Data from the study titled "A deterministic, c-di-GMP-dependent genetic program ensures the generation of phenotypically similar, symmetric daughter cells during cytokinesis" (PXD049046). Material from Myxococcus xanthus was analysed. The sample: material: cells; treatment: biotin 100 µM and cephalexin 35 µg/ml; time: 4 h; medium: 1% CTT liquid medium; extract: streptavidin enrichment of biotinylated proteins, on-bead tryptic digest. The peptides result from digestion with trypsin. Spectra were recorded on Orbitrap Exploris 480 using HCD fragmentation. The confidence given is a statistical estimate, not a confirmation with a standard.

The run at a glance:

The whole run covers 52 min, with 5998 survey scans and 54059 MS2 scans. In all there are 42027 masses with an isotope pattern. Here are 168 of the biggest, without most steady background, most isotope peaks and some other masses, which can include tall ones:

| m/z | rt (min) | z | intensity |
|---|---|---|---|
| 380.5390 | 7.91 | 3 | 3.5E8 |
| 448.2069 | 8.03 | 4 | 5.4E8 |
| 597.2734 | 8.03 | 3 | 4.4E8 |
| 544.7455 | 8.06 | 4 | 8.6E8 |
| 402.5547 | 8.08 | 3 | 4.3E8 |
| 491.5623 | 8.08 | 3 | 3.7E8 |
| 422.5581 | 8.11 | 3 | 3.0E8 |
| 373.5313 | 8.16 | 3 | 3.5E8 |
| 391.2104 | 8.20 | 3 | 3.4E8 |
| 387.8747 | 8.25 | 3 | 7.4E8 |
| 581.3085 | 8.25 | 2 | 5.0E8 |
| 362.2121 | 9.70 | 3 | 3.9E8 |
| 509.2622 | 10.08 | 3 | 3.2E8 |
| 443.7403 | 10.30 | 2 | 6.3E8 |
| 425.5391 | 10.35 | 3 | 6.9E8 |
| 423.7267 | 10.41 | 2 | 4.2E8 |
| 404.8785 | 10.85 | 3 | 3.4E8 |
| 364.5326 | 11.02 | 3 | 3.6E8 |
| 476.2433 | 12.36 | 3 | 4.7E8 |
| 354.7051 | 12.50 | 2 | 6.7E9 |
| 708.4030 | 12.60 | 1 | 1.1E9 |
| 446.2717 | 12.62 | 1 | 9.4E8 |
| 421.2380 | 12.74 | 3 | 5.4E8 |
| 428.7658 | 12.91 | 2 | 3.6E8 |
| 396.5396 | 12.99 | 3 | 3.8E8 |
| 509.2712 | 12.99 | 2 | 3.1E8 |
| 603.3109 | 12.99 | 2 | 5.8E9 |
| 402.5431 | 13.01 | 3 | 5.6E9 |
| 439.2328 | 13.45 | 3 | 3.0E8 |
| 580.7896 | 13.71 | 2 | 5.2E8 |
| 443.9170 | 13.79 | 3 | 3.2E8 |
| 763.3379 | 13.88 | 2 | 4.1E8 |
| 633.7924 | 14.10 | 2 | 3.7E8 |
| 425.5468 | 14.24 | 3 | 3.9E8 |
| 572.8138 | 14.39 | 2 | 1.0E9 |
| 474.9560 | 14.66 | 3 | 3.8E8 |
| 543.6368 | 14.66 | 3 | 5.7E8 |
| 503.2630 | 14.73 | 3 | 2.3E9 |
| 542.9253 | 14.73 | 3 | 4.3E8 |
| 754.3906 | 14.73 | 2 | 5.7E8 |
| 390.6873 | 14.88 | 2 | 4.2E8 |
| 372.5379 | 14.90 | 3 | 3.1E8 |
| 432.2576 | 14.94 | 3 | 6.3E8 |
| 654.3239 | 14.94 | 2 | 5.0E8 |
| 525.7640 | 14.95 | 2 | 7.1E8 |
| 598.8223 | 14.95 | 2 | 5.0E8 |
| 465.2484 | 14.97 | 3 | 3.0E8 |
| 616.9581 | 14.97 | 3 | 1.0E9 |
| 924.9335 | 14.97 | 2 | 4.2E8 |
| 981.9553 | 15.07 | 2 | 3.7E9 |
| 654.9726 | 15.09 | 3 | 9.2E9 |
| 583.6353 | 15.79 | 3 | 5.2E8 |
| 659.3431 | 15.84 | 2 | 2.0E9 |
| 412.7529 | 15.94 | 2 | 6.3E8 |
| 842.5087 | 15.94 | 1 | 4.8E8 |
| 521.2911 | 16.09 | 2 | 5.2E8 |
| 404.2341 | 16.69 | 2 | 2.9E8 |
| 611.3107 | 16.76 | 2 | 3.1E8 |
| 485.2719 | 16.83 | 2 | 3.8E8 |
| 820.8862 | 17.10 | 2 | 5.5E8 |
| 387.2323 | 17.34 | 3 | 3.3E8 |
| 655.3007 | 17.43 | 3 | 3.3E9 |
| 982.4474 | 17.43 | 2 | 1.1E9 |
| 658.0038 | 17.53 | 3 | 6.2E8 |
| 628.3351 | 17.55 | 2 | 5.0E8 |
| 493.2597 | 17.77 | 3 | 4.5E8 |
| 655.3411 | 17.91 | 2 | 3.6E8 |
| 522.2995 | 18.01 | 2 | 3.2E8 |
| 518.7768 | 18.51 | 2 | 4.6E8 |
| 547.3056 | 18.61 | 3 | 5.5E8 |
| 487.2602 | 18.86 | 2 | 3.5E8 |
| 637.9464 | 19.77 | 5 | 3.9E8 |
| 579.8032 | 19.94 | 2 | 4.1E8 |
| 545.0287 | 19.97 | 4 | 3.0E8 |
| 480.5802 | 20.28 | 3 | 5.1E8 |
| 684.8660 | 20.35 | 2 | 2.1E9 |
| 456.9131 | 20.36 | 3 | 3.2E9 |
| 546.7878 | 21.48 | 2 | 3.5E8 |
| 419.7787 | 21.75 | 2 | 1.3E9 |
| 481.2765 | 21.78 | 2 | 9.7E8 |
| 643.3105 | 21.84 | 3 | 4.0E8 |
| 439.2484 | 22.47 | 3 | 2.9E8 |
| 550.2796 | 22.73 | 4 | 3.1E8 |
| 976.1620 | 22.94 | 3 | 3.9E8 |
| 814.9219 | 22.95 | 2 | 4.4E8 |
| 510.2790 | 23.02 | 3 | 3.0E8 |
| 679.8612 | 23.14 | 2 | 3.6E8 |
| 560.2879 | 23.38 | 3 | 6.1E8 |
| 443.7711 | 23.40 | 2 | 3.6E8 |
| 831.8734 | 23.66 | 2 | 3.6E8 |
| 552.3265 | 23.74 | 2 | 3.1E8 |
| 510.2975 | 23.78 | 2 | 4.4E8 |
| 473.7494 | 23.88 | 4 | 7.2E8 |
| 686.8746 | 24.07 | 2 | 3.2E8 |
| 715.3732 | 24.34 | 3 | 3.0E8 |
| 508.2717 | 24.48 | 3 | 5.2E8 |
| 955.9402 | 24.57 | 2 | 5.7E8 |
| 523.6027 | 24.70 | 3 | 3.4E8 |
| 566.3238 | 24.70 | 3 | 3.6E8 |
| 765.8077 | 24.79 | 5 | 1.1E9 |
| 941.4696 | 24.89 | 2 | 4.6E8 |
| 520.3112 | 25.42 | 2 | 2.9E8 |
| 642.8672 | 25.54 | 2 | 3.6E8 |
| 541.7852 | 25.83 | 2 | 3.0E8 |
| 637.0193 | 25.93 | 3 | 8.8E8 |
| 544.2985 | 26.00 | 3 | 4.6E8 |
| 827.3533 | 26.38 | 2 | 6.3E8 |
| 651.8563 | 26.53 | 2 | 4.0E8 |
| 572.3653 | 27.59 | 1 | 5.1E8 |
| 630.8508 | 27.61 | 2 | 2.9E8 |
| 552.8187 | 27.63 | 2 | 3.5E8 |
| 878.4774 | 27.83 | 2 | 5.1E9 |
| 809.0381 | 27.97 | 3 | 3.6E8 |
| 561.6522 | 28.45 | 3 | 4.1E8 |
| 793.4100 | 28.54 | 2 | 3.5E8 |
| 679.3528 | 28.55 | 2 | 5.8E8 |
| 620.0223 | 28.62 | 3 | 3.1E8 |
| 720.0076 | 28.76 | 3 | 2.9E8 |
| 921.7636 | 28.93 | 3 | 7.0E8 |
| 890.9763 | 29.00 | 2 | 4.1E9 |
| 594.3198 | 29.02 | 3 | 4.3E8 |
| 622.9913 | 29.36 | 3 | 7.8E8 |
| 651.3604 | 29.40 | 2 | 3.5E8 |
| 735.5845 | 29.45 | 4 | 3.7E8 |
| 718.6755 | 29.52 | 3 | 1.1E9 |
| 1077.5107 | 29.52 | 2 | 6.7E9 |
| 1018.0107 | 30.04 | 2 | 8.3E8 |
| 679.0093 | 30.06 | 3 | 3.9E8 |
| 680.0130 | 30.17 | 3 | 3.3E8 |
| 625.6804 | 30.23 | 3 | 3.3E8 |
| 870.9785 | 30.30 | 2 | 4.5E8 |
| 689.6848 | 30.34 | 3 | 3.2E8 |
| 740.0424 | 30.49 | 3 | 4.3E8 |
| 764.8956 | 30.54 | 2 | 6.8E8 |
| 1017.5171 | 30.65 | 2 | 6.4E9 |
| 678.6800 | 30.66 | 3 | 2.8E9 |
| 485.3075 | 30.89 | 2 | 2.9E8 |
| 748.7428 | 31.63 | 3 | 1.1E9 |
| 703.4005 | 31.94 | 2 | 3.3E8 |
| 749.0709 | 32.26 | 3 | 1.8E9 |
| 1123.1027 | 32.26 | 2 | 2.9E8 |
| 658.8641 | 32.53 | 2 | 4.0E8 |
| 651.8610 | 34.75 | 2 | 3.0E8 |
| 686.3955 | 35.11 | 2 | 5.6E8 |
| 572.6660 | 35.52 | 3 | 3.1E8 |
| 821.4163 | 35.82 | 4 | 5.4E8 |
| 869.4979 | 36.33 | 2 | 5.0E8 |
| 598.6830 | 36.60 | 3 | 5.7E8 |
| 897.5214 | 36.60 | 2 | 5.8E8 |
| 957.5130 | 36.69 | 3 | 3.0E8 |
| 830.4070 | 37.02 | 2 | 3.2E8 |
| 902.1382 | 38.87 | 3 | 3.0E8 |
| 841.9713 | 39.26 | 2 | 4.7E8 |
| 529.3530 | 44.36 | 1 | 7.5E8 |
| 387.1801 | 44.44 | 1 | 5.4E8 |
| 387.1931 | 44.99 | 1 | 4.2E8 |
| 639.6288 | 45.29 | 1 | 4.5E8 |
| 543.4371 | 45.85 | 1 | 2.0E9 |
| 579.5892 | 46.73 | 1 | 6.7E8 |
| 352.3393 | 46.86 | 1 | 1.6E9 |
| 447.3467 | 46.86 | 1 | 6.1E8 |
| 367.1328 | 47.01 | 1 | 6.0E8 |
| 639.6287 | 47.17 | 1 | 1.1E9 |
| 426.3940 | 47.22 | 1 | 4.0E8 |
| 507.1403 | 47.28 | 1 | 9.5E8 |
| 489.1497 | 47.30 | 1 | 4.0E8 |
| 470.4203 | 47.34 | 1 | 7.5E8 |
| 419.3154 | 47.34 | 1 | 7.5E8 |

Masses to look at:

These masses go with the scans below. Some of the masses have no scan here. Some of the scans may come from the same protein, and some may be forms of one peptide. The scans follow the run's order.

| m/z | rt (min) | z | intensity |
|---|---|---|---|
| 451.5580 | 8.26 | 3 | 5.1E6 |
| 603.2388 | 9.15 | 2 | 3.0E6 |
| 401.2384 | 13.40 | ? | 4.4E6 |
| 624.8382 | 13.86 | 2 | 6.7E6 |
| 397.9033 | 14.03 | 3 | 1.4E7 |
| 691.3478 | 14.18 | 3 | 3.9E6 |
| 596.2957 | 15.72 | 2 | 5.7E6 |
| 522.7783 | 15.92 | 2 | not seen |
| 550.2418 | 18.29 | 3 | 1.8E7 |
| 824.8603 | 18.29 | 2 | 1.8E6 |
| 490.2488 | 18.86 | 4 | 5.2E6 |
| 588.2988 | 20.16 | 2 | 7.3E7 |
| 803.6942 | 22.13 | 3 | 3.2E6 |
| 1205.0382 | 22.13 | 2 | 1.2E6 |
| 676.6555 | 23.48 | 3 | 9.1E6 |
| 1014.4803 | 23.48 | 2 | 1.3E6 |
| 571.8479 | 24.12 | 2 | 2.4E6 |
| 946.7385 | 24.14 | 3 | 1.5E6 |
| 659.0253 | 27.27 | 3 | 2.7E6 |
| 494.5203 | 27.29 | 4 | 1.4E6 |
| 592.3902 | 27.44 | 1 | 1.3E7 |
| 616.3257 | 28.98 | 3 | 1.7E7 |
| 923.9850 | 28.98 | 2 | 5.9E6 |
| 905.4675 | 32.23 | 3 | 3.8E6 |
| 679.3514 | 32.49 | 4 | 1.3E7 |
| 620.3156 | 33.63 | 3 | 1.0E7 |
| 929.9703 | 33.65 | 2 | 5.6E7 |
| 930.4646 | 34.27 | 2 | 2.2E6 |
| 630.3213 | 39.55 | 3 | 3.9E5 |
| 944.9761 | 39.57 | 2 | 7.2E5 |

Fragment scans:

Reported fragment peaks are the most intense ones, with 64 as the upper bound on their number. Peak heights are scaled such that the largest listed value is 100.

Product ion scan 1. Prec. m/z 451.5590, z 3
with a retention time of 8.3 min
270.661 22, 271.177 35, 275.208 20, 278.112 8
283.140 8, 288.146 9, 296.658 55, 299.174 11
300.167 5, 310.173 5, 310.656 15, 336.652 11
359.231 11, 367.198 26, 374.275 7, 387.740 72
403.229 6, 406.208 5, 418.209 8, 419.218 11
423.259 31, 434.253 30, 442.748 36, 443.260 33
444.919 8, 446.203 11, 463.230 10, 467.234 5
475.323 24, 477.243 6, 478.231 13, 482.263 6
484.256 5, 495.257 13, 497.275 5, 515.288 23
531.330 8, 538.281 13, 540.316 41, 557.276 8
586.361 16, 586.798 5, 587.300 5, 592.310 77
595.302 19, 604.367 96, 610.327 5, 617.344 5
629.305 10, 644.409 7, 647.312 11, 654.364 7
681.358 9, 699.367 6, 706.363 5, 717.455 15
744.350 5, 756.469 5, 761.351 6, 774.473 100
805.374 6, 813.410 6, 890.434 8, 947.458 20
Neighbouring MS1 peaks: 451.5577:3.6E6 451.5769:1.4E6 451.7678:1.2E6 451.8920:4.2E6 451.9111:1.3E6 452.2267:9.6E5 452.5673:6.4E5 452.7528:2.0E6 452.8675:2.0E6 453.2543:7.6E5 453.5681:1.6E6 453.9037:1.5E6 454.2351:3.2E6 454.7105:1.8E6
Rank 1: YNKGPSNPQGYK (99%)
Protein: Molybdopterin oxidoreductase, iron-sulfur binding subunit (MXAN_6079, Q1CZF9)
Fragment assignments:
y5 592.31
y5^2 296.66
y3 367.20
y9 947.46
y11^2 595.30
y4 495.26
y4-NH3 478.23
y10^2 538.28
b4-NH3 446.20
b6 647.31
b4 463.23
b6-H2O 629.31
y5-NH3^2 288.15
y8 890.43
b2 278.11
PQG internal 283.14
y4-H2O 477.24
b7 761.35
y2 310.17
b3 406.21
NKG internal 300.17

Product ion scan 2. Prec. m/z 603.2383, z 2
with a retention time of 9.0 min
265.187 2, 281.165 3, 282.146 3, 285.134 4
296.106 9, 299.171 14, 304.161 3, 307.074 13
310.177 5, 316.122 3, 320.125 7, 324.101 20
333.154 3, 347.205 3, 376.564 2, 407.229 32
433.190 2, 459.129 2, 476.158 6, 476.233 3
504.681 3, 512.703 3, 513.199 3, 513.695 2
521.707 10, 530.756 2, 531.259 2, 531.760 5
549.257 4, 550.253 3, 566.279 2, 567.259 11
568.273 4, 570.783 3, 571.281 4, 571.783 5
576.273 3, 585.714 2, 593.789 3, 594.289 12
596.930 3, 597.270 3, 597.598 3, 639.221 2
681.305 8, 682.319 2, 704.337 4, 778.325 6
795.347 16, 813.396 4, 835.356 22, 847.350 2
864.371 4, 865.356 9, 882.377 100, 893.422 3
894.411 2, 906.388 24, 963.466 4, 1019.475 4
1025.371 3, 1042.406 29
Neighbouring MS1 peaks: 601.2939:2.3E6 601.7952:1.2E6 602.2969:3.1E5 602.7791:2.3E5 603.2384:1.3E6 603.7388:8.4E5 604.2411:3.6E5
Rank 1: YC[+57.0215]SNNC[+57.0215]PYK (99%)
Protein: Molybdopterin oxidoreductase, iron-sulfur binding subunit (MXAN_6079, Q1CZF9)
Fragment assignments:
y7 882.38
y3 407.23
y8 1042.41
b2 324.10
y6 795.35
y4 567.26
y8^2 521.71
a2 296.11
y7-NH3 865.36
y5 681.31
y6-NH3 778.33
C[+57.0215]SNN internal 476.16
y2 310.18
y7-H2O 864.37
y8-NH3^2 513.20
y8-NH3 1025.37
y8-H2O^2 512.70
b5 639.22
Probable second peptide in the scan: NALAGSDNDTAR [z=2] - b3 299.17, y3 347.21, y5 576.27, y8 835.36, y9 906.39, y10 1019.48

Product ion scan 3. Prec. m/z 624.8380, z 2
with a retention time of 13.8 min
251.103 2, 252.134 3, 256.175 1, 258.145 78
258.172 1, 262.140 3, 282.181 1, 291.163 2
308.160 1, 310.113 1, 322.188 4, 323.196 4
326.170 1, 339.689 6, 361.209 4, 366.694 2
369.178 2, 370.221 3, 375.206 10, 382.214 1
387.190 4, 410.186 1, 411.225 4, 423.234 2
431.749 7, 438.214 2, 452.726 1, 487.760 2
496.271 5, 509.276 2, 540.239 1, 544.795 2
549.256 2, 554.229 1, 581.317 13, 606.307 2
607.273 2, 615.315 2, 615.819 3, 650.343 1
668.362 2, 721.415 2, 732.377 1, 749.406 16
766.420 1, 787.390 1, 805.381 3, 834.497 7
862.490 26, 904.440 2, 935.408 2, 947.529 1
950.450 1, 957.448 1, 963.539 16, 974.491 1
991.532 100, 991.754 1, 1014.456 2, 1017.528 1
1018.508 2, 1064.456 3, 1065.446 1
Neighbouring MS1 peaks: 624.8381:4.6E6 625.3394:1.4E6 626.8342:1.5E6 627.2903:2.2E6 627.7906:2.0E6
Rank 1: VRNPNPALEPAA (99%)
Protein: Molybdopterin oxidoreductase, iron-sulfur binding subunit (MXAN_6079, Q1CZF9)
Fragment assignments:
b9 991.53
y3 258.15
b8 862.49
b7 749.41
a9 963.54
b5 581.32
b7^2 375.21
b8^2 431.75
a8 834.50
b6^2 339.69
b9^2 496.27
PALE internal 411.23
y4 387.19
b3 370.22
y4-H2O 369.18
a7 721.42
b7-NH3^2 366.69
b9-NH3^2 487.76
y7 668.36
b8-NH3^2 423.23
b10^2 544.80
PAL internal 282.18
b7-NH3 732.38
b2 256.18

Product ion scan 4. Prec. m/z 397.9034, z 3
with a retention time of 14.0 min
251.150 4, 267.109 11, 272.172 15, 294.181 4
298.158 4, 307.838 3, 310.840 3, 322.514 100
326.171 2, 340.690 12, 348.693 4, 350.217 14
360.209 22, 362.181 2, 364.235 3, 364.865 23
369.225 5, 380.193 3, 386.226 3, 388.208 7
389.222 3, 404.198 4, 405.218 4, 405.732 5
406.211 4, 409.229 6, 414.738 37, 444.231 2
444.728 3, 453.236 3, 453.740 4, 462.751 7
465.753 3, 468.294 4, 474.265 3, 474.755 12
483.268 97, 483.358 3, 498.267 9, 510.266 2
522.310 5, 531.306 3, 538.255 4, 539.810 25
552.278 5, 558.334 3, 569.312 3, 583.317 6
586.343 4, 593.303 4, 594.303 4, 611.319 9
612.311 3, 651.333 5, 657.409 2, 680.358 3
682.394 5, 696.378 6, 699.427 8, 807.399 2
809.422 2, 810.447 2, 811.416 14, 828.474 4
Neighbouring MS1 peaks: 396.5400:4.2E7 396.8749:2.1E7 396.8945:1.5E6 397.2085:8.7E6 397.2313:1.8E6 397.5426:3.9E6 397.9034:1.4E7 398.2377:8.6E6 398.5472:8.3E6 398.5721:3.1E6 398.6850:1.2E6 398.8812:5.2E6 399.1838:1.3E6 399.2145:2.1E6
Rank 1: LLHELGTRPR (99%)
Protein: Molybdopterin oxidoreductase, iron-sulfur binding subunit (MXAN_6079, Q1CZF9)
Fragment assignments:
y8^3 322.51
y8^2 483.27
y7^2 414.74
y9^2 539.81
y9^3 360.21
y2 272.17
y6^2 350.22
y8-NH3^2 474.76
HE internal 267.11
y6 699.43
y6-NH3 682.39
y7-H2O^2 405.73
LH internal 251.15
y7 828.47
y5 586.34
LHE internal 380.19
y5-NH3 569.31
b3 364.24
y8-H2O^2 474.27
LHE-H2O internal 362.18

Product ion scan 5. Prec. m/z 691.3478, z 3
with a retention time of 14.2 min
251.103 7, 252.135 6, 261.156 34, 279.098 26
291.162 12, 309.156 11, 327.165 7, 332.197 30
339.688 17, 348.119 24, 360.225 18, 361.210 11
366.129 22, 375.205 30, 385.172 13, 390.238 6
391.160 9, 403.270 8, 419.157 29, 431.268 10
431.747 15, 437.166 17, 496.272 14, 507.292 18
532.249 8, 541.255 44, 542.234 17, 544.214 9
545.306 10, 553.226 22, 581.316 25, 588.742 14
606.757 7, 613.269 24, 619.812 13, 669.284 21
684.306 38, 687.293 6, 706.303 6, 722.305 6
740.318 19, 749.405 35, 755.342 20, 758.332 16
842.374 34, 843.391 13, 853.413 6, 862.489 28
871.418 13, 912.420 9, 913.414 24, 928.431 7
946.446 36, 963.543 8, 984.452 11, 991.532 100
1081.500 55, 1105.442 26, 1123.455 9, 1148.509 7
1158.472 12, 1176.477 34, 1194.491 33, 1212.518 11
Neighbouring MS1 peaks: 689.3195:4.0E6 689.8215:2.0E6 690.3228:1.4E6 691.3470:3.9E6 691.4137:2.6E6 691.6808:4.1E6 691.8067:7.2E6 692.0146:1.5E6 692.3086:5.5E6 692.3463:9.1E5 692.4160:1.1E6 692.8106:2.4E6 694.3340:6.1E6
Compared with scan 3, the neutral mass is about 823.36 Da heavier. Shared peaks include scan 3's b5, b6^2, b7, b7^2, b8, b8^2, b9 and b9^2. Moved by the same mass: scan 3's y3 to 1081.50 (y12 here).
Rank 1: VRNPNPALEPAASAAANQGSH (99%)
Protein: Molybdopterin oxidoreductase, iron-sulfur binding subunit (MXAN_6079, Q1CZF9)
Fragment assignments:
b9 991.53
y12 1081.50
y12^2 541.26
y7 684.31
b7 749.41
y9 842.37
b7^2 375.21
b8 862.49
b5 581.32
y6 613.27
y10 913.41
y8 755.34
b6^2 339.69
y5 542.23
b8^2 431.75
b9^2 496.27
y18-NH3^2 843.39
b5^2 291.16
PNP internal 309.16
y11 984.45
y12-H2O^2 532.25
a9 963.54
PAAS internal 327.17

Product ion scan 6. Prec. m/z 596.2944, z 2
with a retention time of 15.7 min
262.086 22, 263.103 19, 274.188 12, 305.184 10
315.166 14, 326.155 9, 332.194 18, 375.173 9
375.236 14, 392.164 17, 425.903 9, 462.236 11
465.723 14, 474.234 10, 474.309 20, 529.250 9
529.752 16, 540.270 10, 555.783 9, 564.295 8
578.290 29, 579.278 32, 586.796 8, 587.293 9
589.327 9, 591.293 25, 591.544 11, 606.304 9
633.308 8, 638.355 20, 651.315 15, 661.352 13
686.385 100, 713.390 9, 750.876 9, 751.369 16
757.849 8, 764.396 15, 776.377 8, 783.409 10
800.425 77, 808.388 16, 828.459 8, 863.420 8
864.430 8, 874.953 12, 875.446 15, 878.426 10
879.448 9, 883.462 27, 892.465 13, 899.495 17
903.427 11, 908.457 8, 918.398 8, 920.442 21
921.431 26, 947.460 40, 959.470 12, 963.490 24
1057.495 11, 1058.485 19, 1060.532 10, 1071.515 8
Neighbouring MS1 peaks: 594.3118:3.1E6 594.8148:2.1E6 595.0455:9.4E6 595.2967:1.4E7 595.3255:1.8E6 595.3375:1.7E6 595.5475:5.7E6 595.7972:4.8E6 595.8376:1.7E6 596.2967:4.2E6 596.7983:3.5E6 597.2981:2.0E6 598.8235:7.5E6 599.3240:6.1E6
Rank 1: MLM[+15.9949]NPDVTVR (99%)
Protein: Molybdopterin oxidoreductase, iron-sulfur binding subunit (MXAN_6079, Q1CZF9)
Fragment assignments:
y6 686.39
y7 800.43
y8 947.46
y8-CH4SO 883.46
y4 474.31
b3 392.16
y8-NH3^2 465.72
y3 375.24
y2 274.19
y9 1060.53
y8^2 474.23
y7-NH3 783.41
precursor-H2O^2 587.29
y5 589.33
b8 918.40
precursor-CH4SO^2 564.30
Probable second peptide in the scan: KDFATSIDKNTVHGSDSLENAK [z=4] - y3 332.19, b4 462.24, y6 661.35, y7 776.38, b8 878.43, y10 1057.50

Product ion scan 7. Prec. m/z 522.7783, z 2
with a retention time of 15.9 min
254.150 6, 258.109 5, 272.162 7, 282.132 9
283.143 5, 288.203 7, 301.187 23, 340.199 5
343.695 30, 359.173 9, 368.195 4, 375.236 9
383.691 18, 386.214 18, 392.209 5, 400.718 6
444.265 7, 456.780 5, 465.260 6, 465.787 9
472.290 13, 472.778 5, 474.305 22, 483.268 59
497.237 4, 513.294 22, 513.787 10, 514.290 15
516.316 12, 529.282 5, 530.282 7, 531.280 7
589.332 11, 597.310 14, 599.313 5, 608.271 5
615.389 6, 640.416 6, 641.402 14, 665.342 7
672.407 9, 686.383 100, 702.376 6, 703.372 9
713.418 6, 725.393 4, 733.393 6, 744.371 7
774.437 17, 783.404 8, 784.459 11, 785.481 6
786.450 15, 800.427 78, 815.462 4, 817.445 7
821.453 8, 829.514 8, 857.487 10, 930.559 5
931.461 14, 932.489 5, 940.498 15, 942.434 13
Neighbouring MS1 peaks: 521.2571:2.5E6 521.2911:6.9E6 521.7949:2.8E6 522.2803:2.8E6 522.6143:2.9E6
Compared with scan 6, the neutral mass is about 147.03 Da lighter. The peaks in common include scan 6's y3, y4, y5, y6 and y7. Moved by the same mass, divided by the ion's charge: that scan's y8^2 to 400.72 (y7^2 here).
Rank 1: LMNPDVTVR (99%)
Protein: Molybdopterin oxidoreductase, iron-sulfur binding subunit (MXAN_6079, Q1CZF9)
Fragment assignments:
y6 686.38
y7 800.43
y6^2 343.70
y4 474.31
y8 931.46
y5 589.33
b3 359.17
y3 375.24
y7-NH3 783.40
y7^2 400.72

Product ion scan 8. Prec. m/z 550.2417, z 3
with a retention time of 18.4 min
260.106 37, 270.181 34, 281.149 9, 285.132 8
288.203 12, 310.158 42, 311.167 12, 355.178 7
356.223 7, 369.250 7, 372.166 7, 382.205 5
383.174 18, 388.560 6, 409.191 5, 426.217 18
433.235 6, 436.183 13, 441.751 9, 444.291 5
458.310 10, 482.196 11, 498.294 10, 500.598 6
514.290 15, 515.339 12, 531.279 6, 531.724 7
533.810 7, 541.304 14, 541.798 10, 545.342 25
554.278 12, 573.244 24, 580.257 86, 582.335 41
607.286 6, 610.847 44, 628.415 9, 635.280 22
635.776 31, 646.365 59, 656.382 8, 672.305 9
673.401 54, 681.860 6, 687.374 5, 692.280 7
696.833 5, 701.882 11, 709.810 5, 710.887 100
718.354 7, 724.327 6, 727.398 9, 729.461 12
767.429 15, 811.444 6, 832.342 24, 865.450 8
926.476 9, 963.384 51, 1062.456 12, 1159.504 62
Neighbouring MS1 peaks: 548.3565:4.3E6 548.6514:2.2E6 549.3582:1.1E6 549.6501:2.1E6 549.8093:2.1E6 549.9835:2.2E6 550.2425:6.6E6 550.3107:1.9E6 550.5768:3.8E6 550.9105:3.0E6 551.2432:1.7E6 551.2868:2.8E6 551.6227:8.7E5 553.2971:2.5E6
Rank 1: MVMQPVMC[+57.0215]VHC[+57.0215]EK (99%)
Protein: Molybdopterin oxidoreductase, iron-sulfur binding subunit (MXAN_6079, Q1CZF9)
Fragment assignments:
y9^2 580.26
y9 1159.50
y7 963.38
y10-NH3^2 635.78
y6 832.34
y4 573.24
y10-H2O^2 635.28
y3 436.18
y8 1062.46
y7^2 482.20
y5 672.31
y8^2 531.72
PVMC[+57.0215]VH internal 724.33
y11^2 709.81

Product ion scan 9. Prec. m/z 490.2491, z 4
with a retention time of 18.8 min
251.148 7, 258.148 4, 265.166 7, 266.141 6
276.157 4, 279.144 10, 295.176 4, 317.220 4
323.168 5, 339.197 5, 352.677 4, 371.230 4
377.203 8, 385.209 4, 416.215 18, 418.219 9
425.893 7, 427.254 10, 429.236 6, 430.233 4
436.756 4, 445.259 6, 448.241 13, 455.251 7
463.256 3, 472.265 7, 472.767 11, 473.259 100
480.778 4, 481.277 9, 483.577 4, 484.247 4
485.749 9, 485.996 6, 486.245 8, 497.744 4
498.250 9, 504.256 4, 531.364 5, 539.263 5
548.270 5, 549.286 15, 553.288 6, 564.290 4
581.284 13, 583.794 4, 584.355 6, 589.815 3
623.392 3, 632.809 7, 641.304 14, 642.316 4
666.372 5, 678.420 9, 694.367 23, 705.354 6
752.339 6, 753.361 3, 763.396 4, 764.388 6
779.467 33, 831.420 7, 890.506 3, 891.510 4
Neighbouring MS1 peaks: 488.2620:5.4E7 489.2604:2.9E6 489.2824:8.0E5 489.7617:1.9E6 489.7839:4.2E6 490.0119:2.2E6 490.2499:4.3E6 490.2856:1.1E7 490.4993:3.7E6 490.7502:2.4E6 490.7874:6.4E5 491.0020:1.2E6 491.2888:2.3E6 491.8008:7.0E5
Rank 1: RFNYLHYTADKTATEK (99%)
Protein: Molybdopterin oxidoreductase, iron-sulfur binding subunit (MXAN_6079, Q1CZF9)
Fragment assignments:
b5 694.37
b6^2 416.22
y5 549.29
b10^2 641.30
b4 581.28
y4 448.24
b3 418.22
precursor-H2O^4 485.75
precursor-NH3^4 isotope 486.25
y3 377.20
b6 831.42
y11^2 632.81
precursor-NH3^4 486.00
a4 553.29
b11^2 705.35
y5-H2O^2 266.14
b8^2 548.27
a5 666.37
y6^2 339.20
b8-H2O^2 539.26
b7^2 497.74
y2-H2O 258.15
b9^2 583.79
y2 276.16
y10^2 564.29
b12^3 504.26
y4-H2O 430.23

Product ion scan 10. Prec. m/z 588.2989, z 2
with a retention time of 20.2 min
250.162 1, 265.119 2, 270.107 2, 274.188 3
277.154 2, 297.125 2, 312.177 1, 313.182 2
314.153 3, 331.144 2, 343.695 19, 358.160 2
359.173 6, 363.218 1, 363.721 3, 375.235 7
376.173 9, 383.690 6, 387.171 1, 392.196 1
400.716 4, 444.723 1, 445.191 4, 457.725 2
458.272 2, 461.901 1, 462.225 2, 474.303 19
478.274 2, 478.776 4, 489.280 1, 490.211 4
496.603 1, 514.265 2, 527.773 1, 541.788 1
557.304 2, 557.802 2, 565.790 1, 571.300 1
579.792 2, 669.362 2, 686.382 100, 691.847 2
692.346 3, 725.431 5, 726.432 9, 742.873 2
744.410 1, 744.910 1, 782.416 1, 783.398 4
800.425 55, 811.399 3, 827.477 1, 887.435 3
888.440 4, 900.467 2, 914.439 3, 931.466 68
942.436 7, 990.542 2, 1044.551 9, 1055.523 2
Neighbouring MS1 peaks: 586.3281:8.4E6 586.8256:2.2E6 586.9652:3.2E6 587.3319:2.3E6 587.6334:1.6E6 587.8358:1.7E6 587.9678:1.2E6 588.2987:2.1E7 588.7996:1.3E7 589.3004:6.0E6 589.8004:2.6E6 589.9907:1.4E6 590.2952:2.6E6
Against scan 6, this peptide measures about 15.99 Da lighter. The peaks in common include scan 6's y2, y3, y4, y6 and y7. Moved by the same mass: scan 6's b3 to 376.17, y8 to 931.47, y9 to 1044.55.
Rank 1: MLMNPDVTVR (99%)
Protein: Molybdopterin oxidoreductase, iron-sulfur binding subunit (MXAN_6079, Q1CZF9)
Fragment assignments:
y6 686.38
y8 931.47
y7 800.43
y6^2 343.70
y4 474.30
b3 376.17
y9 1044.55
y3 375.24
LMN internal 359.17
y7^2 400.72
b4 490.21
y7-NH3 783.40
y8-NH3 914.44
y2 274.19
y6-NH3 669.36
b3-H2O 358.16
y8-NH3^2 457.73
y9-NH3^2 514.27
y7-H2O 782.42

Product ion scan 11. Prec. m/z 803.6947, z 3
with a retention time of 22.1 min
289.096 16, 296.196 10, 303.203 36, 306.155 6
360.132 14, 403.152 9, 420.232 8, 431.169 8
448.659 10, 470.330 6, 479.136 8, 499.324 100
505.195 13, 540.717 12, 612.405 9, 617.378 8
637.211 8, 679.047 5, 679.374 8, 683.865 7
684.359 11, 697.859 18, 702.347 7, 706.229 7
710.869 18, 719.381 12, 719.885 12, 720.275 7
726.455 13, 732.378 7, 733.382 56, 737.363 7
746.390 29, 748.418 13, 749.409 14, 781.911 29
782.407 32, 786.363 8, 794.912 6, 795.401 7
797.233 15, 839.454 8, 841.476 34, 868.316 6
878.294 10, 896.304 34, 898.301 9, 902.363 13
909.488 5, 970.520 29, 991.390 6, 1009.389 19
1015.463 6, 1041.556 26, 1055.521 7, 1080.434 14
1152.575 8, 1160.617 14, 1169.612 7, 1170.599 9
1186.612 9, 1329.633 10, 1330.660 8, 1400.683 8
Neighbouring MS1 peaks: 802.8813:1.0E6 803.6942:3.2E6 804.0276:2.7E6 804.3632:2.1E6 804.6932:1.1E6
Rank 1: C[+57.0215]TGC[+57.0215]SAC[+57.0215]VIAC[+57.0215]QAEN[+0.9840]NIPVVGK (90%); else C[+57.0215]TGC[+57.0215]SAC[+57.0215]VIAC[+57.0215]QAENN[+0.9840]IPVVGK (5%)
The doubt is over which residue is modified.
Protein: Molybdopterin oxidoreductase, iron-sulfur binding subunit (MXAN_6079, Q1CZF9)
Fragment assignments (first sequence):
y5 499.32
y3 303.20
y8 841.48
b8 896.30
y9 970.52
y10 1041.56
b9 1009.39
C[+57.0215]Q internal 289.10
b7 797.23
b10 1080.43
AC[+57.0215]Q internal 360.13
y7 726.46
b8-H2O 878.29
PVV internal 296.20
y12 1329.63
y6 612.41
y11-NH3 1152.58
b4 479.14
y13 1400.68
AC[+57.0215]QA internal 431.17
b6 637.21
y11 1169.61
a8 868.32
b9-H2O 991.39

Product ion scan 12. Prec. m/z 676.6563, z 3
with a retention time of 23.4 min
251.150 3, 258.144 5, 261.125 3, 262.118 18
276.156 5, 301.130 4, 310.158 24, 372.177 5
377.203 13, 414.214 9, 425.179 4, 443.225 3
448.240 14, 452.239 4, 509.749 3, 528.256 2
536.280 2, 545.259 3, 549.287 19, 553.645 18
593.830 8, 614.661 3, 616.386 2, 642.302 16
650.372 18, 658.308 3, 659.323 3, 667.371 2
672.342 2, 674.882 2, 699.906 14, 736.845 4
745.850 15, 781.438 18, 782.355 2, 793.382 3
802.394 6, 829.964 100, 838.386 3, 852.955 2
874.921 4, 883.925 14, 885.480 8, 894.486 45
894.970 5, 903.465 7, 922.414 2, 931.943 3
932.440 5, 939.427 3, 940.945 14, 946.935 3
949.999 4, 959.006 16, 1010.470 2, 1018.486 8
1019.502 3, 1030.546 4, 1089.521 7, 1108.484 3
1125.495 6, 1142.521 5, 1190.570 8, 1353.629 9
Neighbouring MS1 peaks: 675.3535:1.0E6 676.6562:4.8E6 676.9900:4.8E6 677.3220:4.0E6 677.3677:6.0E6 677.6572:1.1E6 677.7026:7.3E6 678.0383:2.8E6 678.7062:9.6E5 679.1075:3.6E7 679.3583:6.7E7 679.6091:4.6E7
Relative to scan 9, the neutral mass is about 69.98 Da heavier. Recurring here: scan 9's y2, y3, y4 and y5.
Rank 1: FNYLHYTADK[+226.0776]TATEK (90%)
Protein: Molybdopterin oxidoreductase, iron-sulfur binding subunit (MXAN_6079, Q1CZF9)
Fragment assignments:
y5 549.29
b2 262.12
y11^2 745.85
y13^2 883.93
y4 448.24
y14^2 940.95
y3 377.20
y10 1353.63
YLH internal 414.21
y9 1190.57
y7 1018.49
y8 1089.52
y6 903.47
b9 1125.50
y12^2 802.39
y2 276.16
y2-H2O 258.14
y14-H2O^2 isotope 932.44
y11-H2O^2 736.85
y6^2 452.24
b3 425.18
y13-H2O^2 874.92
b6 838.39
y6-H2O^2 443.23
b5-NH3 658.31
y12-H2O^2 793.38
y14-H2O^2 931.94
y7^2 509.75
y8^2 545.26
b7 939.43
b9-NH3 1108.48
b8 1010.47
b11-NH3^2 782.36
NYLH internal 528.26
b7-NH3 922.41

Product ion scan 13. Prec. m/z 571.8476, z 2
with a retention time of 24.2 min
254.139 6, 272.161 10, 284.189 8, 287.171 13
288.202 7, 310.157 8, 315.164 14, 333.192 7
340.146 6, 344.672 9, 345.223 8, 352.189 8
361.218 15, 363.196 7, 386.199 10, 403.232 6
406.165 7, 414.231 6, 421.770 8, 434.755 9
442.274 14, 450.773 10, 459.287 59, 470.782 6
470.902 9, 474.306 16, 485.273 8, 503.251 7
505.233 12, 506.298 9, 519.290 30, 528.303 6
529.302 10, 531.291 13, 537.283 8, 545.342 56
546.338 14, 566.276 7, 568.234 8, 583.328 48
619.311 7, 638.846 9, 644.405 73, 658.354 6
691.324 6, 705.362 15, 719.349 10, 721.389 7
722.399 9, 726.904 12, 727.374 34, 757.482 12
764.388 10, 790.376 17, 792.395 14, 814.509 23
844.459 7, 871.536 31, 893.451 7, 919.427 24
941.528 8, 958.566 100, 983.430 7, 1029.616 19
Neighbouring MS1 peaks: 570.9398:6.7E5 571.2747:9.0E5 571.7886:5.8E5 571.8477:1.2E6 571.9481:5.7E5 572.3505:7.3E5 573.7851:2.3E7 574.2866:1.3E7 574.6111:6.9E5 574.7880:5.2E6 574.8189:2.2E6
Rank 1: LASGGLVALSVR (99%)
Protein: Methyltransferase domain-containing protein (MXAN_7068, Q1CWP2)
Fragment assignments:
y10 958.57
y6 644.41
y5 545.34
y9 871.54
y8 814.51
y11 1029.62
y4 474.31
y3 361.22
SGGL internal 315.16
y7 757.48
b3 272.16
b5 386.20
y11-H2O^2 506.30
y10-NH3 941.53
y10-H2O^2 470.78

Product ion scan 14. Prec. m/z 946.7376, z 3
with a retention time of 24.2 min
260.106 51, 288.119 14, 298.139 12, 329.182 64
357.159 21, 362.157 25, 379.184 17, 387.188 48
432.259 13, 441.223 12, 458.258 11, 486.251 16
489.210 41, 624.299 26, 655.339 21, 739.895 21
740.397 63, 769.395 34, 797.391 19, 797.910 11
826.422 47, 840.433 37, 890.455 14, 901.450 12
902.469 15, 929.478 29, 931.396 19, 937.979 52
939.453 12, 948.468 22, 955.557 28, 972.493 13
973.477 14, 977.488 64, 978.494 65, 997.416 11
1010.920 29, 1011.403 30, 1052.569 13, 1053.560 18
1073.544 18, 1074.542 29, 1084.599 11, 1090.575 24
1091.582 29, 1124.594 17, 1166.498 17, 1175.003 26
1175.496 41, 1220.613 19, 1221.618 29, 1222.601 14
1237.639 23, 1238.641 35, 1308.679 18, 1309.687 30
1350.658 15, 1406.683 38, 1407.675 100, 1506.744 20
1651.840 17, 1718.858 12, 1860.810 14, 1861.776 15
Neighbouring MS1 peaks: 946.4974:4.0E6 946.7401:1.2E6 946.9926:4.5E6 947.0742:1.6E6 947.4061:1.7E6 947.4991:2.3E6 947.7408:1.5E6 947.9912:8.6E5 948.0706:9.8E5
Rank 1: MVMQPVMC[+57.0215]VHC[+57.0215]EKAPC[+57.0215]EYVC[+57.0215]PVN (80%)
Protein: Molybdopterin oxidoreductase, iron-sulfur binding subunit (MXAN_6079, Q1CZF9), if the peptide is right
Fragment assignments:
y3 329.18
y4 489.21
b19^2 1175.50
y16^2 1011.40
y19^2 1175.00
b3 362.16
y15^2 931.40
b19-H2O^2 1166.50
y15 1861.78

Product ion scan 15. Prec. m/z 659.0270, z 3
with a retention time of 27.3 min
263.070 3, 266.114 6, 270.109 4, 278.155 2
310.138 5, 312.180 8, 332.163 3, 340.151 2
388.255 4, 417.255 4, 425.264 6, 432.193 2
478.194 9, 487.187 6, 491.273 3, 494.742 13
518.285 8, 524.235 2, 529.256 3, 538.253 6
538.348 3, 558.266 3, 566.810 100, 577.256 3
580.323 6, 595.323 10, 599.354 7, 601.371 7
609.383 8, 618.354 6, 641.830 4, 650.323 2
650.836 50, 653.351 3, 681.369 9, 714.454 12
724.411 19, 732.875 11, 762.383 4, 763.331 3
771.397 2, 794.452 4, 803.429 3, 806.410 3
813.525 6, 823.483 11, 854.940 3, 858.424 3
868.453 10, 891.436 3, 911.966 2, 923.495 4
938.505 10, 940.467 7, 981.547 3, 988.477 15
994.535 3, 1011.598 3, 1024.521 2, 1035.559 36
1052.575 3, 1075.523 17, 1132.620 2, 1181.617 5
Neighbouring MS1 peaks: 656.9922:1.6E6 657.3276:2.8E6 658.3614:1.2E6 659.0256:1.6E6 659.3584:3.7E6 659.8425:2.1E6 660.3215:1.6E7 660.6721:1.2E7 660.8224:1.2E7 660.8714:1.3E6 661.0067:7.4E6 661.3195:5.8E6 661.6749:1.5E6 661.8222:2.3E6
Rank 1: RLSLEPGDLAELTYGGRK (90%)
Protein: Molybdopterin oxidoreductase, iron-sulfur binding subunit (MXAN_6079, Q1CZF9)
Fragment assignments:
b8 868.45
y6 681.37
b5 599.35
y5 580.32
b11 1181.62
y7 794.45
PGD internal 270.11
y8 923.50
y4 417.26
b9 981.55
y9 994.54
b9^2 491.27
precursor-NH3^3 653.35
b10 1052.58
b14-NH3^2 771.40
Probable second peptide in the scan: EIDM[+15.9949]VLNVGALK [z=2] - y4 388.26, y6 601.37, y7 714.45, y8 813.53

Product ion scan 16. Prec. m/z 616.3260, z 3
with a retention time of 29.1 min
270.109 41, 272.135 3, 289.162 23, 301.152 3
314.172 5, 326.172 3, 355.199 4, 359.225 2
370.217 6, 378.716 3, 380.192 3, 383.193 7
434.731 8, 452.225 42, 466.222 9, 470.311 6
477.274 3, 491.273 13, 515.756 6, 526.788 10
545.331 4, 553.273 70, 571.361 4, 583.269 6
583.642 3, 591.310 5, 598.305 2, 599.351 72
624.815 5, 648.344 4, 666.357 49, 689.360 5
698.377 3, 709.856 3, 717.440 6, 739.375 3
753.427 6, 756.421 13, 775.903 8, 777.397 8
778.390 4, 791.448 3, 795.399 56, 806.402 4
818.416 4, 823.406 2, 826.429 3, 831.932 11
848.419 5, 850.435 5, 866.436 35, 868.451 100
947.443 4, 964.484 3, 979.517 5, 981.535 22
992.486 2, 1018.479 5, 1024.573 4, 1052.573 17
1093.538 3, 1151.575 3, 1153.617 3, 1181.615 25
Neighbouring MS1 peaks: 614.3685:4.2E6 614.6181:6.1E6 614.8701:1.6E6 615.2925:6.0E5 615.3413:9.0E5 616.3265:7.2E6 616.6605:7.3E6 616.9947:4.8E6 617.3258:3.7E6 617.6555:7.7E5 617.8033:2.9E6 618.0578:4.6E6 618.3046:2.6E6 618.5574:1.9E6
Against scan 15, this peptide measures about 128.10 Da lighter. Shared peaks include scan 15's b5, b8, b9, b9^2, b10 and b11. Moved by the same mass: scan 15's y5 to 452.23 (y4 here), y6 to 553.27 (y5 here), y7 to 666.36 (y6 here), y8 to 795.40 (y7 here), y9 to 866.44 (y8 here).
Rank 1: RLSLEPGDLAELTYGGR (99%)
Protein: Molybdopterin oxidoreductase, iron-sulfur binding subunit (MXAN_6079, Q1CZF9)
Fragment assignments:
b8 868.45
b5 599.35
y5 553.27
y7 795.40
y6 666.36
y4 452.23
PGD internal 270.11
y8 866.44
b11 1181.62
y3 289.16
b9 981.54
b10 1052.57
b9^2 491.27
b10^2 526.79
b8^2 434.73
PGDL internal 383.19
b4 470.31
PGDLAE internal 583.27
b7 753.43
y12^2 624.82
y9 979.52
b8-H2O 850.44
y8-H2O 848.42
LAE internal 314.17
b11^2 591.31
y6-H2O 648.34
a10 1024.57
b13^2 698.38
y3-NH3 272.14
a11 1153.62
y11 1151.58

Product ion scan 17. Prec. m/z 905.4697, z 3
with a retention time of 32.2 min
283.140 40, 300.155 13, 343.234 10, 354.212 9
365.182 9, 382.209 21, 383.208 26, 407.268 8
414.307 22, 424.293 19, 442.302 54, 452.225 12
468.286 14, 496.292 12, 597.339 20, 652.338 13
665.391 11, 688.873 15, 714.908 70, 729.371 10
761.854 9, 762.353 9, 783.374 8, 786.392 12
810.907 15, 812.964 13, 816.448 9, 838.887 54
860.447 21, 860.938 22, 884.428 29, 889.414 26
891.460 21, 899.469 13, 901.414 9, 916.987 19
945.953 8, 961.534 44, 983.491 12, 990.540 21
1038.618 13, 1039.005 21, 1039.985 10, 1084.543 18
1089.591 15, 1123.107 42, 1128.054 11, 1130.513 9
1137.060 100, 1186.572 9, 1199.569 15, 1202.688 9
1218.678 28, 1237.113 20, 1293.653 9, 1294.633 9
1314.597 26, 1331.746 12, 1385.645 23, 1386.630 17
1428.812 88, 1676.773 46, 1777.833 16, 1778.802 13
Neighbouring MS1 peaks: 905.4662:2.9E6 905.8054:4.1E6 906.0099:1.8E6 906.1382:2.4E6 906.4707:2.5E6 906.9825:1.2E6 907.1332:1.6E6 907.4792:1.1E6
Rank 1: KLTVPVWITPGHADDTVTMSLGYGR (99%)
Protein: Molybdopterin oxidoreductase, iron-sulfur binding subunit (MXAN_6079, Q1CZF9)
Fragment assignments:
y21^2 1137.06
y16^2 838.89
b4 442.30
y16 1676.77
y8 884.43
PVW internal 383.21
y17^2 889.41
y12 1314.60
y13 1385.65
a4 414.31
y19^2 1039.01
y23^2 1237.11
PVWIT internal 597.34
b4-H2O 424.29
y10 1084.54
y17 1777.83
y11 1199.57
b9 1038.62
precursor-H2O^3 899.47
y6 652.34
PVWI internal 496.29
y4 452.23
y9 983.49
b12^2 665.39
y21-H2O^2 1128.05
b3 343.23
y24^2 1293.65
y14^2 isotope 762.35
y22^2 1186.57
y14^2 761.85
y7 783.37
y18^2 945.95
Probable second peptide in the scan: NAPVPIGTVPIYQALEK [z=2] - b3 283.14, b4 382.21, y8 961.53, y11 1218.68, y13 1428.81

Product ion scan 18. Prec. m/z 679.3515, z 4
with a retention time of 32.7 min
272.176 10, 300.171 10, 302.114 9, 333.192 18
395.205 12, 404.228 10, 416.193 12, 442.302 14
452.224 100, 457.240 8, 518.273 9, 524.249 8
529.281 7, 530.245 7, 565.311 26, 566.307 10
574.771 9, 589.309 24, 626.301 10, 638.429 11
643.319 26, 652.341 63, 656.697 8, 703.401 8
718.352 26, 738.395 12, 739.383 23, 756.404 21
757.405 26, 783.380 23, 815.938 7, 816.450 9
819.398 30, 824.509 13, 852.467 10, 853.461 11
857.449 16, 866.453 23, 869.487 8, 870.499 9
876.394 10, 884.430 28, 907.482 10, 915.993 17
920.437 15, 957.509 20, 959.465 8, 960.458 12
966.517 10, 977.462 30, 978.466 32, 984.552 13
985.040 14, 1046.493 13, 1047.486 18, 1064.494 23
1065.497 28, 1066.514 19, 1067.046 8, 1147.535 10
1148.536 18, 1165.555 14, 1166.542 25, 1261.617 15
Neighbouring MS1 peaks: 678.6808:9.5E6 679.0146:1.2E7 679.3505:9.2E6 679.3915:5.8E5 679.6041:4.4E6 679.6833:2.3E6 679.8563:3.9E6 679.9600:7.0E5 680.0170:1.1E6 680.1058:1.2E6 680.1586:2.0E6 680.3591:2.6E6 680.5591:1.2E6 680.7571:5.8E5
Same neutral mass as scan 17, at another charge and at about the same time. Shared peaks include scan 17's b4, y4, y6, y7 and y8.
Rank 1: KLTVPVWITPGHADDTVTMSLGYGR (90%)
Protein: Molybdopterin oxidoreductase, iron-sulfur binding subunit (MXAN_6079, Q1CZF9)
Fragment assignments:
y4 452.22
y6 652.34
y8 884.43
y5 565.31
b16^2 866.45
y7 783.38
b18-H2O^2 957.51
y10-H2O 1066.51
b17^2 915.99
b16-H2O^2 857.45
b24-H2O^2 1261.62
b4 442.30
b7 824.51
y3 395.21
b6 638.43
b17-NH3^2 907.48
b18^2 966.52
b20-NH3^2 1067.05
b15^2 815.94
Probable second peptide in the scan: INTQWLLTSGTTEANAWK [z=3] - y2 333.19, y3 404.23, b4 457.24, y4 518.27, y5 589.31, b5 643.32, y6 718.35, b6 756.40, y7 819.40, b7 869.49, y11 1165.56

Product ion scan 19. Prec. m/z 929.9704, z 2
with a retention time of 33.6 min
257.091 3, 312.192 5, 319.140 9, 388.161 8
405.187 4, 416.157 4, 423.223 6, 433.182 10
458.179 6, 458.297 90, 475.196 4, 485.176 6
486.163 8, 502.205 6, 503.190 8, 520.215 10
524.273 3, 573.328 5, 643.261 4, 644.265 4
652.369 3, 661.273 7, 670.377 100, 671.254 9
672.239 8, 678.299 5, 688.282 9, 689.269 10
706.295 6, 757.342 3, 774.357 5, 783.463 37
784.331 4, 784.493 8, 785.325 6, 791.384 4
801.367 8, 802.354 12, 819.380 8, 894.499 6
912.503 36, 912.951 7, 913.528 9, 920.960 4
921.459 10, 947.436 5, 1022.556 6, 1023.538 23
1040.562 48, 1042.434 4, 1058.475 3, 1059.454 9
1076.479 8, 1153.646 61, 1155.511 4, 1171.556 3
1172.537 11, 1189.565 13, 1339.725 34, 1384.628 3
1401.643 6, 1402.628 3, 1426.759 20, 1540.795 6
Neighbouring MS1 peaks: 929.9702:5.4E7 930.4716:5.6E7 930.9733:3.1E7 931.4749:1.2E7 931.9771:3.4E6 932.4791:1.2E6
Rank 1: FGNNSWLQELPDPITK (99%)
Protein: Molybdopterin oxidoreductase, iron-sulfur binding subunit (MXAN_6079, Q1CZF9)
Fragment assignments:
y6 670.38
y4 458.30
y10 1153.65
y9 1040.56
y7 783.46
y8 912.50
y11 1339.73
y9-NH3 1023.54
y12 1426.76
b10 1189.57
b7-NH3 802.35
b10-NH3 1172.54
precursor-NH3^2 921.46
b4 433.18
b5 520.22
b6-NH3 689.27
b9-NH3 1059.45
b3 319.14
b6-H2O 688.28
b5-NH3 503.19
b9 1076.48
b7-H2O 801.37
b7 819.38
NSW internal 388.16
b6 706.30
b12 1401.64
y9-H2O 1022.56
y13 1540.80
y8-H2O 894.50
b5-H2O 502.21
LPDP internal 423.22
y5 573.33
a6 678.30
b8 947.44
PIT internal 312.19
b4-NH3 416.16
a7 791.38
a4 405.19
precursor-H2O^2 920.96
b9-H2O 1058.48
b10-H2O 1171.56
y6-H2O 652.37
PDPIT internal 524.27
b12-NH3 1384.63

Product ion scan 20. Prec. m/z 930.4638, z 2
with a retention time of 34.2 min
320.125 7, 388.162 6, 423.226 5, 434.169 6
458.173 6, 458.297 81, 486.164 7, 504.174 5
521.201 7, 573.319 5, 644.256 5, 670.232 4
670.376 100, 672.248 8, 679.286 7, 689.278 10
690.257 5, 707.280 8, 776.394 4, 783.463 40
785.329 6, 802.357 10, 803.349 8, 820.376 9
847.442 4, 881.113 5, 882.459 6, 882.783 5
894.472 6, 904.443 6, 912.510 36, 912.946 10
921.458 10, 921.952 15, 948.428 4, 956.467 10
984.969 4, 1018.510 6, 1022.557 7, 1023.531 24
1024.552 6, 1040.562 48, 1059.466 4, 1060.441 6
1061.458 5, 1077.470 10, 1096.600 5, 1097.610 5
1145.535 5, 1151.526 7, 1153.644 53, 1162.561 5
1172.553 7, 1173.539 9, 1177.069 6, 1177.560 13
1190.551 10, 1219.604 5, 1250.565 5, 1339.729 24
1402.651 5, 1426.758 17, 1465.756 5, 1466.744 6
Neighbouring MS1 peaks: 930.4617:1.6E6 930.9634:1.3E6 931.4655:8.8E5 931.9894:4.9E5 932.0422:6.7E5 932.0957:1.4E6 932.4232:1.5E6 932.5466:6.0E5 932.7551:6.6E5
Against scan 19, this peptide measures about 0.99 Da heavier. Recurring here: that scan's y5, y6, y7, y8, y9, y10, y11 and y12. Shifted by that mass: that scan's b3 to 320.13, b4 to 434.17, b5 to 521.20, b6 to 707.28, b7 to 820.38.
Rank 1: FGN[+0.9840]NSWLQELPDPITK (90%); else FGNN[+0.9840]SWLQELPDPITK (5%)
The doubt is over which residue is modified.
Protein: Molybdopterin oxidoreductase, iron-sulfur binding subunit (MXAN_6079, Q1CZF9)
Fragment assignments (first sequence):
y6 670.38
y4 458.30
y10 1153.64
y9 1040.56
y7 783.46
y8 912.51
y9-NH3 1023.53
y11 1339.73
y12 1426.76
precursor-NH3^2 921.95
b6-H2O 689.28
b10 1190.55
b9 1077.47
precursor-H2O^2 921.46
b7-H2O 802.36
b10-NH3 1173.54
b7 820.38
b7-NH3 803.35
b6 707.28
b5 521.20
a6 679.29
b3 320.13
b10-H2O 1172.55
y9-H2O 1022.56
b9-NH3 1060.44
NSW internal 388.16
b4 434.17
y5 573.32
LPDP internal 423.23
a10 1162.56
b6-NH3 690.26
b5-NH3 504.17
b12 1402.65
b8 948.43
b9-H2O 1059.47

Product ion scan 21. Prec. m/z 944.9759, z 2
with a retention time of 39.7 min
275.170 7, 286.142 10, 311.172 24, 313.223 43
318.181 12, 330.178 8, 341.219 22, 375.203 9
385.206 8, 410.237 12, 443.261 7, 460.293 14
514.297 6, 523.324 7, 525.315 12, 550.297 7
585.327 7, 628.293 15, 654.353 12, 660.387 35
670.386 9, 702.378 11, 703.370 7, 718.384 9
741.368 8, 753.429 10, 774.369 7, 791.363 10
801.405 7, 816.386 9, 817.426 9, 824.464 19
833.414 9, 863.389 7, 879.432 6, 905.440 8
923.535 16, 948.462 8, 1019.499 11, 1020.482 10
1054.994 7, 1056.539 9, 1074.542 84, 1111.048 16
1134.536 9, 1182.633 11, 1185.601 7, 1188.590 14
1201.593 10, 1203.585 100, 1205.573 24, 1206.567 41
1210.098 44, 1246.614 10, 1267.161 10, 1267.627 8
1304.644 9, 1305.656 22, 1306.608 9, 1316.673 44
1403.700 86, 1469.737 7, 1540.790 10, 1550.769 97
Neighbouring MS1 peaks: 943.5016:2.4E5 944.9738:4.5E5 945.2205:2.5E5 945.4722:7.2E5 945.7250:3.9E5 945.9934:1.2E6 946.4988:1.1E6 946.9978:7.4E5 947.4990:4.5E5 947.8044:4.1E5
Rank 1: AALESLVGEWMSTPLER (90%)
Protein: diacylglycerol O-acyltransferase (BHS09_05795, A0AAE6FWM0)
Fragment assignments:
y10 1205.57
y8 1019.50
y6 702.38
y7 833.41
b10 1056.54
y11 1304.64
y7-NH3 816.39
b4 385.21
b6 585.33
y4 514.30
Probable second peptide in the scan: TSEPNVYAVGDIIPTPMLAHMASAEC[+57.0215]VVAVEHIAGK [z=4] - y3 275.17, y5 525.32, b6 628.29, y7 753.43, b7 791.36, y8 824.46, y9 923.54, y11 1182.63, y14 1469.74, y15 1540.79

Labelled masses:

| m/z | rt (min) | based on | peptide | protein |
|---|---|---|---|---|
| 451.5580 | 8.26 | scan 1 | YNKGPSNPQGYK | Molybdopterin oxidoreductase, iron-sulfur binding subunit (Q1CZF9) |
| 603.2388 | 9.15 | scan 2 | YC[+57.0215]SNNC[+57.0215]PYK | Molybdopterin oxidoreductase, iron-sulfur binding subunit (Q1CZF9) |
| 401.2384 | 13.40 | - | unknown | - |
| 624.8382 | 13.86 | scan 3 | VRNPNPALEPAA | Molybdopterin oxidoreductase, iron-sulfur binding subunit (Q1CZF9) |
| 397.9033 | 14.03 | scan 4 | LLHELGTRPR | Molybdopterin oxidoreductase, iron-sulfur binding subunit (Q1CZF9) |
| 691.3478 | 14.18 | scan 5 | VRNPNPALEPAASAAANQGSH | Molybdopterin oxidoreductase, iron-sulfur binding subunit (Q1CZF9) |
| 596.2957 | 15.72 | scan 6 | MLM[+15.9949]NPDVTVR | Molybdopterin oxidoreductase, iron-sulfur binding subunit (Q1CZF9) |
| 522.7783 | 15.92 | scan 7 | LMNPDVTVR | Molybdopterin oxidoreductase, iron-sulfur binding subunit (Q1CZF9) |
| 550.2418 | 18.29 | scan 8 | MVMQPVMC[+57.0215]VHC[+57.0215]EK | Molybdopterin oxidoreductase, iron-sulfur binding subunit (Q1CZF9) |
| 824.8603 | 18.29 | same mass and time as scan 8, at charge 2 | MVMQPVMC[+57.0215]VHC[+57.0215]EK | Molybdopterin oxidoreductase, iron-sulfur binding subunit (Q1CZF9) |
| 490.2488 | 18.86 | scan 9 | RFNYLHYTADKTATEK | Molybdopterin oxidoreductase, iron-sulfur binding subunit (Q1CZF9) |
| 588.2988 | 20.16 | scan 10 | MLMNPDVTVR | Molybdopterin oxidoreductase, iron-sulfur binding subunit (Q1CZF9) |
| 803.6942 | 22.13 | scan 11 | C[+57.0215]TGC[+57.0215]SAC[+57.0215]VIAC[+57.0215]QAEN[+0.9840]NIPVVGK (site uncertain) | Molybdopterin oxidoreductase, iron-sulfur binding subunit (Q1CZF9) |
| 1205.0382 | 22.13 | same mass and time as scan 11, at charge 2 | C[+57.0215]TGC[+57.0215]SAC[+57.0215]VIAC[+57.0215]QAEN[+0.9840]NIPVVGK (site uncertain) | Molybdopterin oxidoreductase, iron-sulfur binding subunit (Q1CZF9) |
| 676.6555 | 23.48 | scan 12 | FNYLHYTADK[+226.0776]TATEK | Molybdopterin oxidoreductase, iron-sulfur binding subunit (Q1CZF9) |
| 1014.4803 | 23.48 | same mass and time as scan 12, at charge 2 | FNYLHYTADK[+226.0776]TATEK | Molybdopterin oxidoreductase, iron-sulfur binding subunit (Q1CZF9) |
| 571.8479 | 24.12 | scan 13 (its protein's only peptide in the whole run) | LASGGLVALSVR | Methyltransferase domain-containing protein (Q1CWP2) (rests on one peptide) |
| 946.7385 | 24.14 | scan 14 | MVMQPVMC[+57.0215]VHC[+57.0215]EKAPC[+57.0215]EYVC[+57.0215]PVN (uncertain) | Molybdopterin oxidoreductase, iron-sulfur binding subunit (Q1CZF9), if the peptide is right |
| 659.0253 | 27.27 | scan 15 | RLSLEPGDLAELTYGGRK | Molybdopterin oxidoreductase, iron-sulfur binding subunit (Q1CZF9) |
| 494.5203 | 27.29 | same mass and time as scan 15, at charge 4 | RLSLEPGDLAELTYGGRK | Molybdopterin oxidoreductase, iron-sulfur binding subunit (Q1CZF9) |
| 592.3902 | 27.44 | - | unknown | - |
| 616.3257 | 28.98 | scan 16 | RLSLEPGDLAELTYGGR | Molybdopterin oxidoreductase, iron-sulfur binding subunit (Q1CZF9) |
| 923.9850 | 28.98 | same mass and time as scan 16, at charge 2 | RLSLEPGDLAELTYGGR | Molybdopterin oxidoreductase, iron-sulfur binding subunit (Q1CZF9) |
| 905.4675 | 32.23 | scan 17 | KLTVPVWITPGHADDTVTMSLGYGR | Molybdopterin oxidoreductase, iron-sulfur binding subunit (Q1CZF9) |
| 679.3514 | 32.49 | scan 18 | KLTVPVWITPGHADDTVTMSLGYGR | Molybdopterin oxidoreductase, iron-sulfur binding subunit (Q1CZF9) |
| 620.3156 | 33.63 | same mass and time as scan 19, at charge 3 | FGNNSWLQELPDPITK | Molybdopterin oxidoreductase, iron-sulfur binding subunit (Q1CZF9) |
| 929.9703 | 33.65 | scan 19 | FGNNSWLQELPDPITK | Molybdopterin oxidoreductase, iron-sulfur binding subunit (Q1CZF9) |
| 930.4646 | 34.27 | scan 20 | FGN[+0.9840]NSWLQELPDPITK (site uncertain) | Molybdopterin oxidoreductase, iron-sulfur binding subunit (Q1CZF9) |
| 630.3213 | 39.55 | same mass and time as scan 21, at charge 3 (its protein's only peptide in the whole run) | AALESLVGEWMSTPLER | diacylglycerol O-acyltransferase (A0AAE6FWM0) (rests on one peptide) |
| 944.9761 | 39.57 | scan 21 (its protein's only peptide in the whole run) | AALESLVGEWMSTPLER | diacylglycerol O-acyltransferase (A0AAE6FWM0) (rests on one peptide) |

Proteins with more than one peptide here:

- Scans 1, 2, 3, 4, 5, 6, 7, 8, 9, 10, 11, 12, 15, 16, 17, 18, 19 and 20: 15 peptides of Molybdopterin oxidoreductase, iron-sulfur binding subunit (MXAN_6079, Q1CZF9). These scans cover residues 641-656, 672-713, 808-819, 829-850, 877-889, 921-929, 932-957, 1028-1037 and 1044-1064 of its 1064 residues. Scan 14 may belong here too.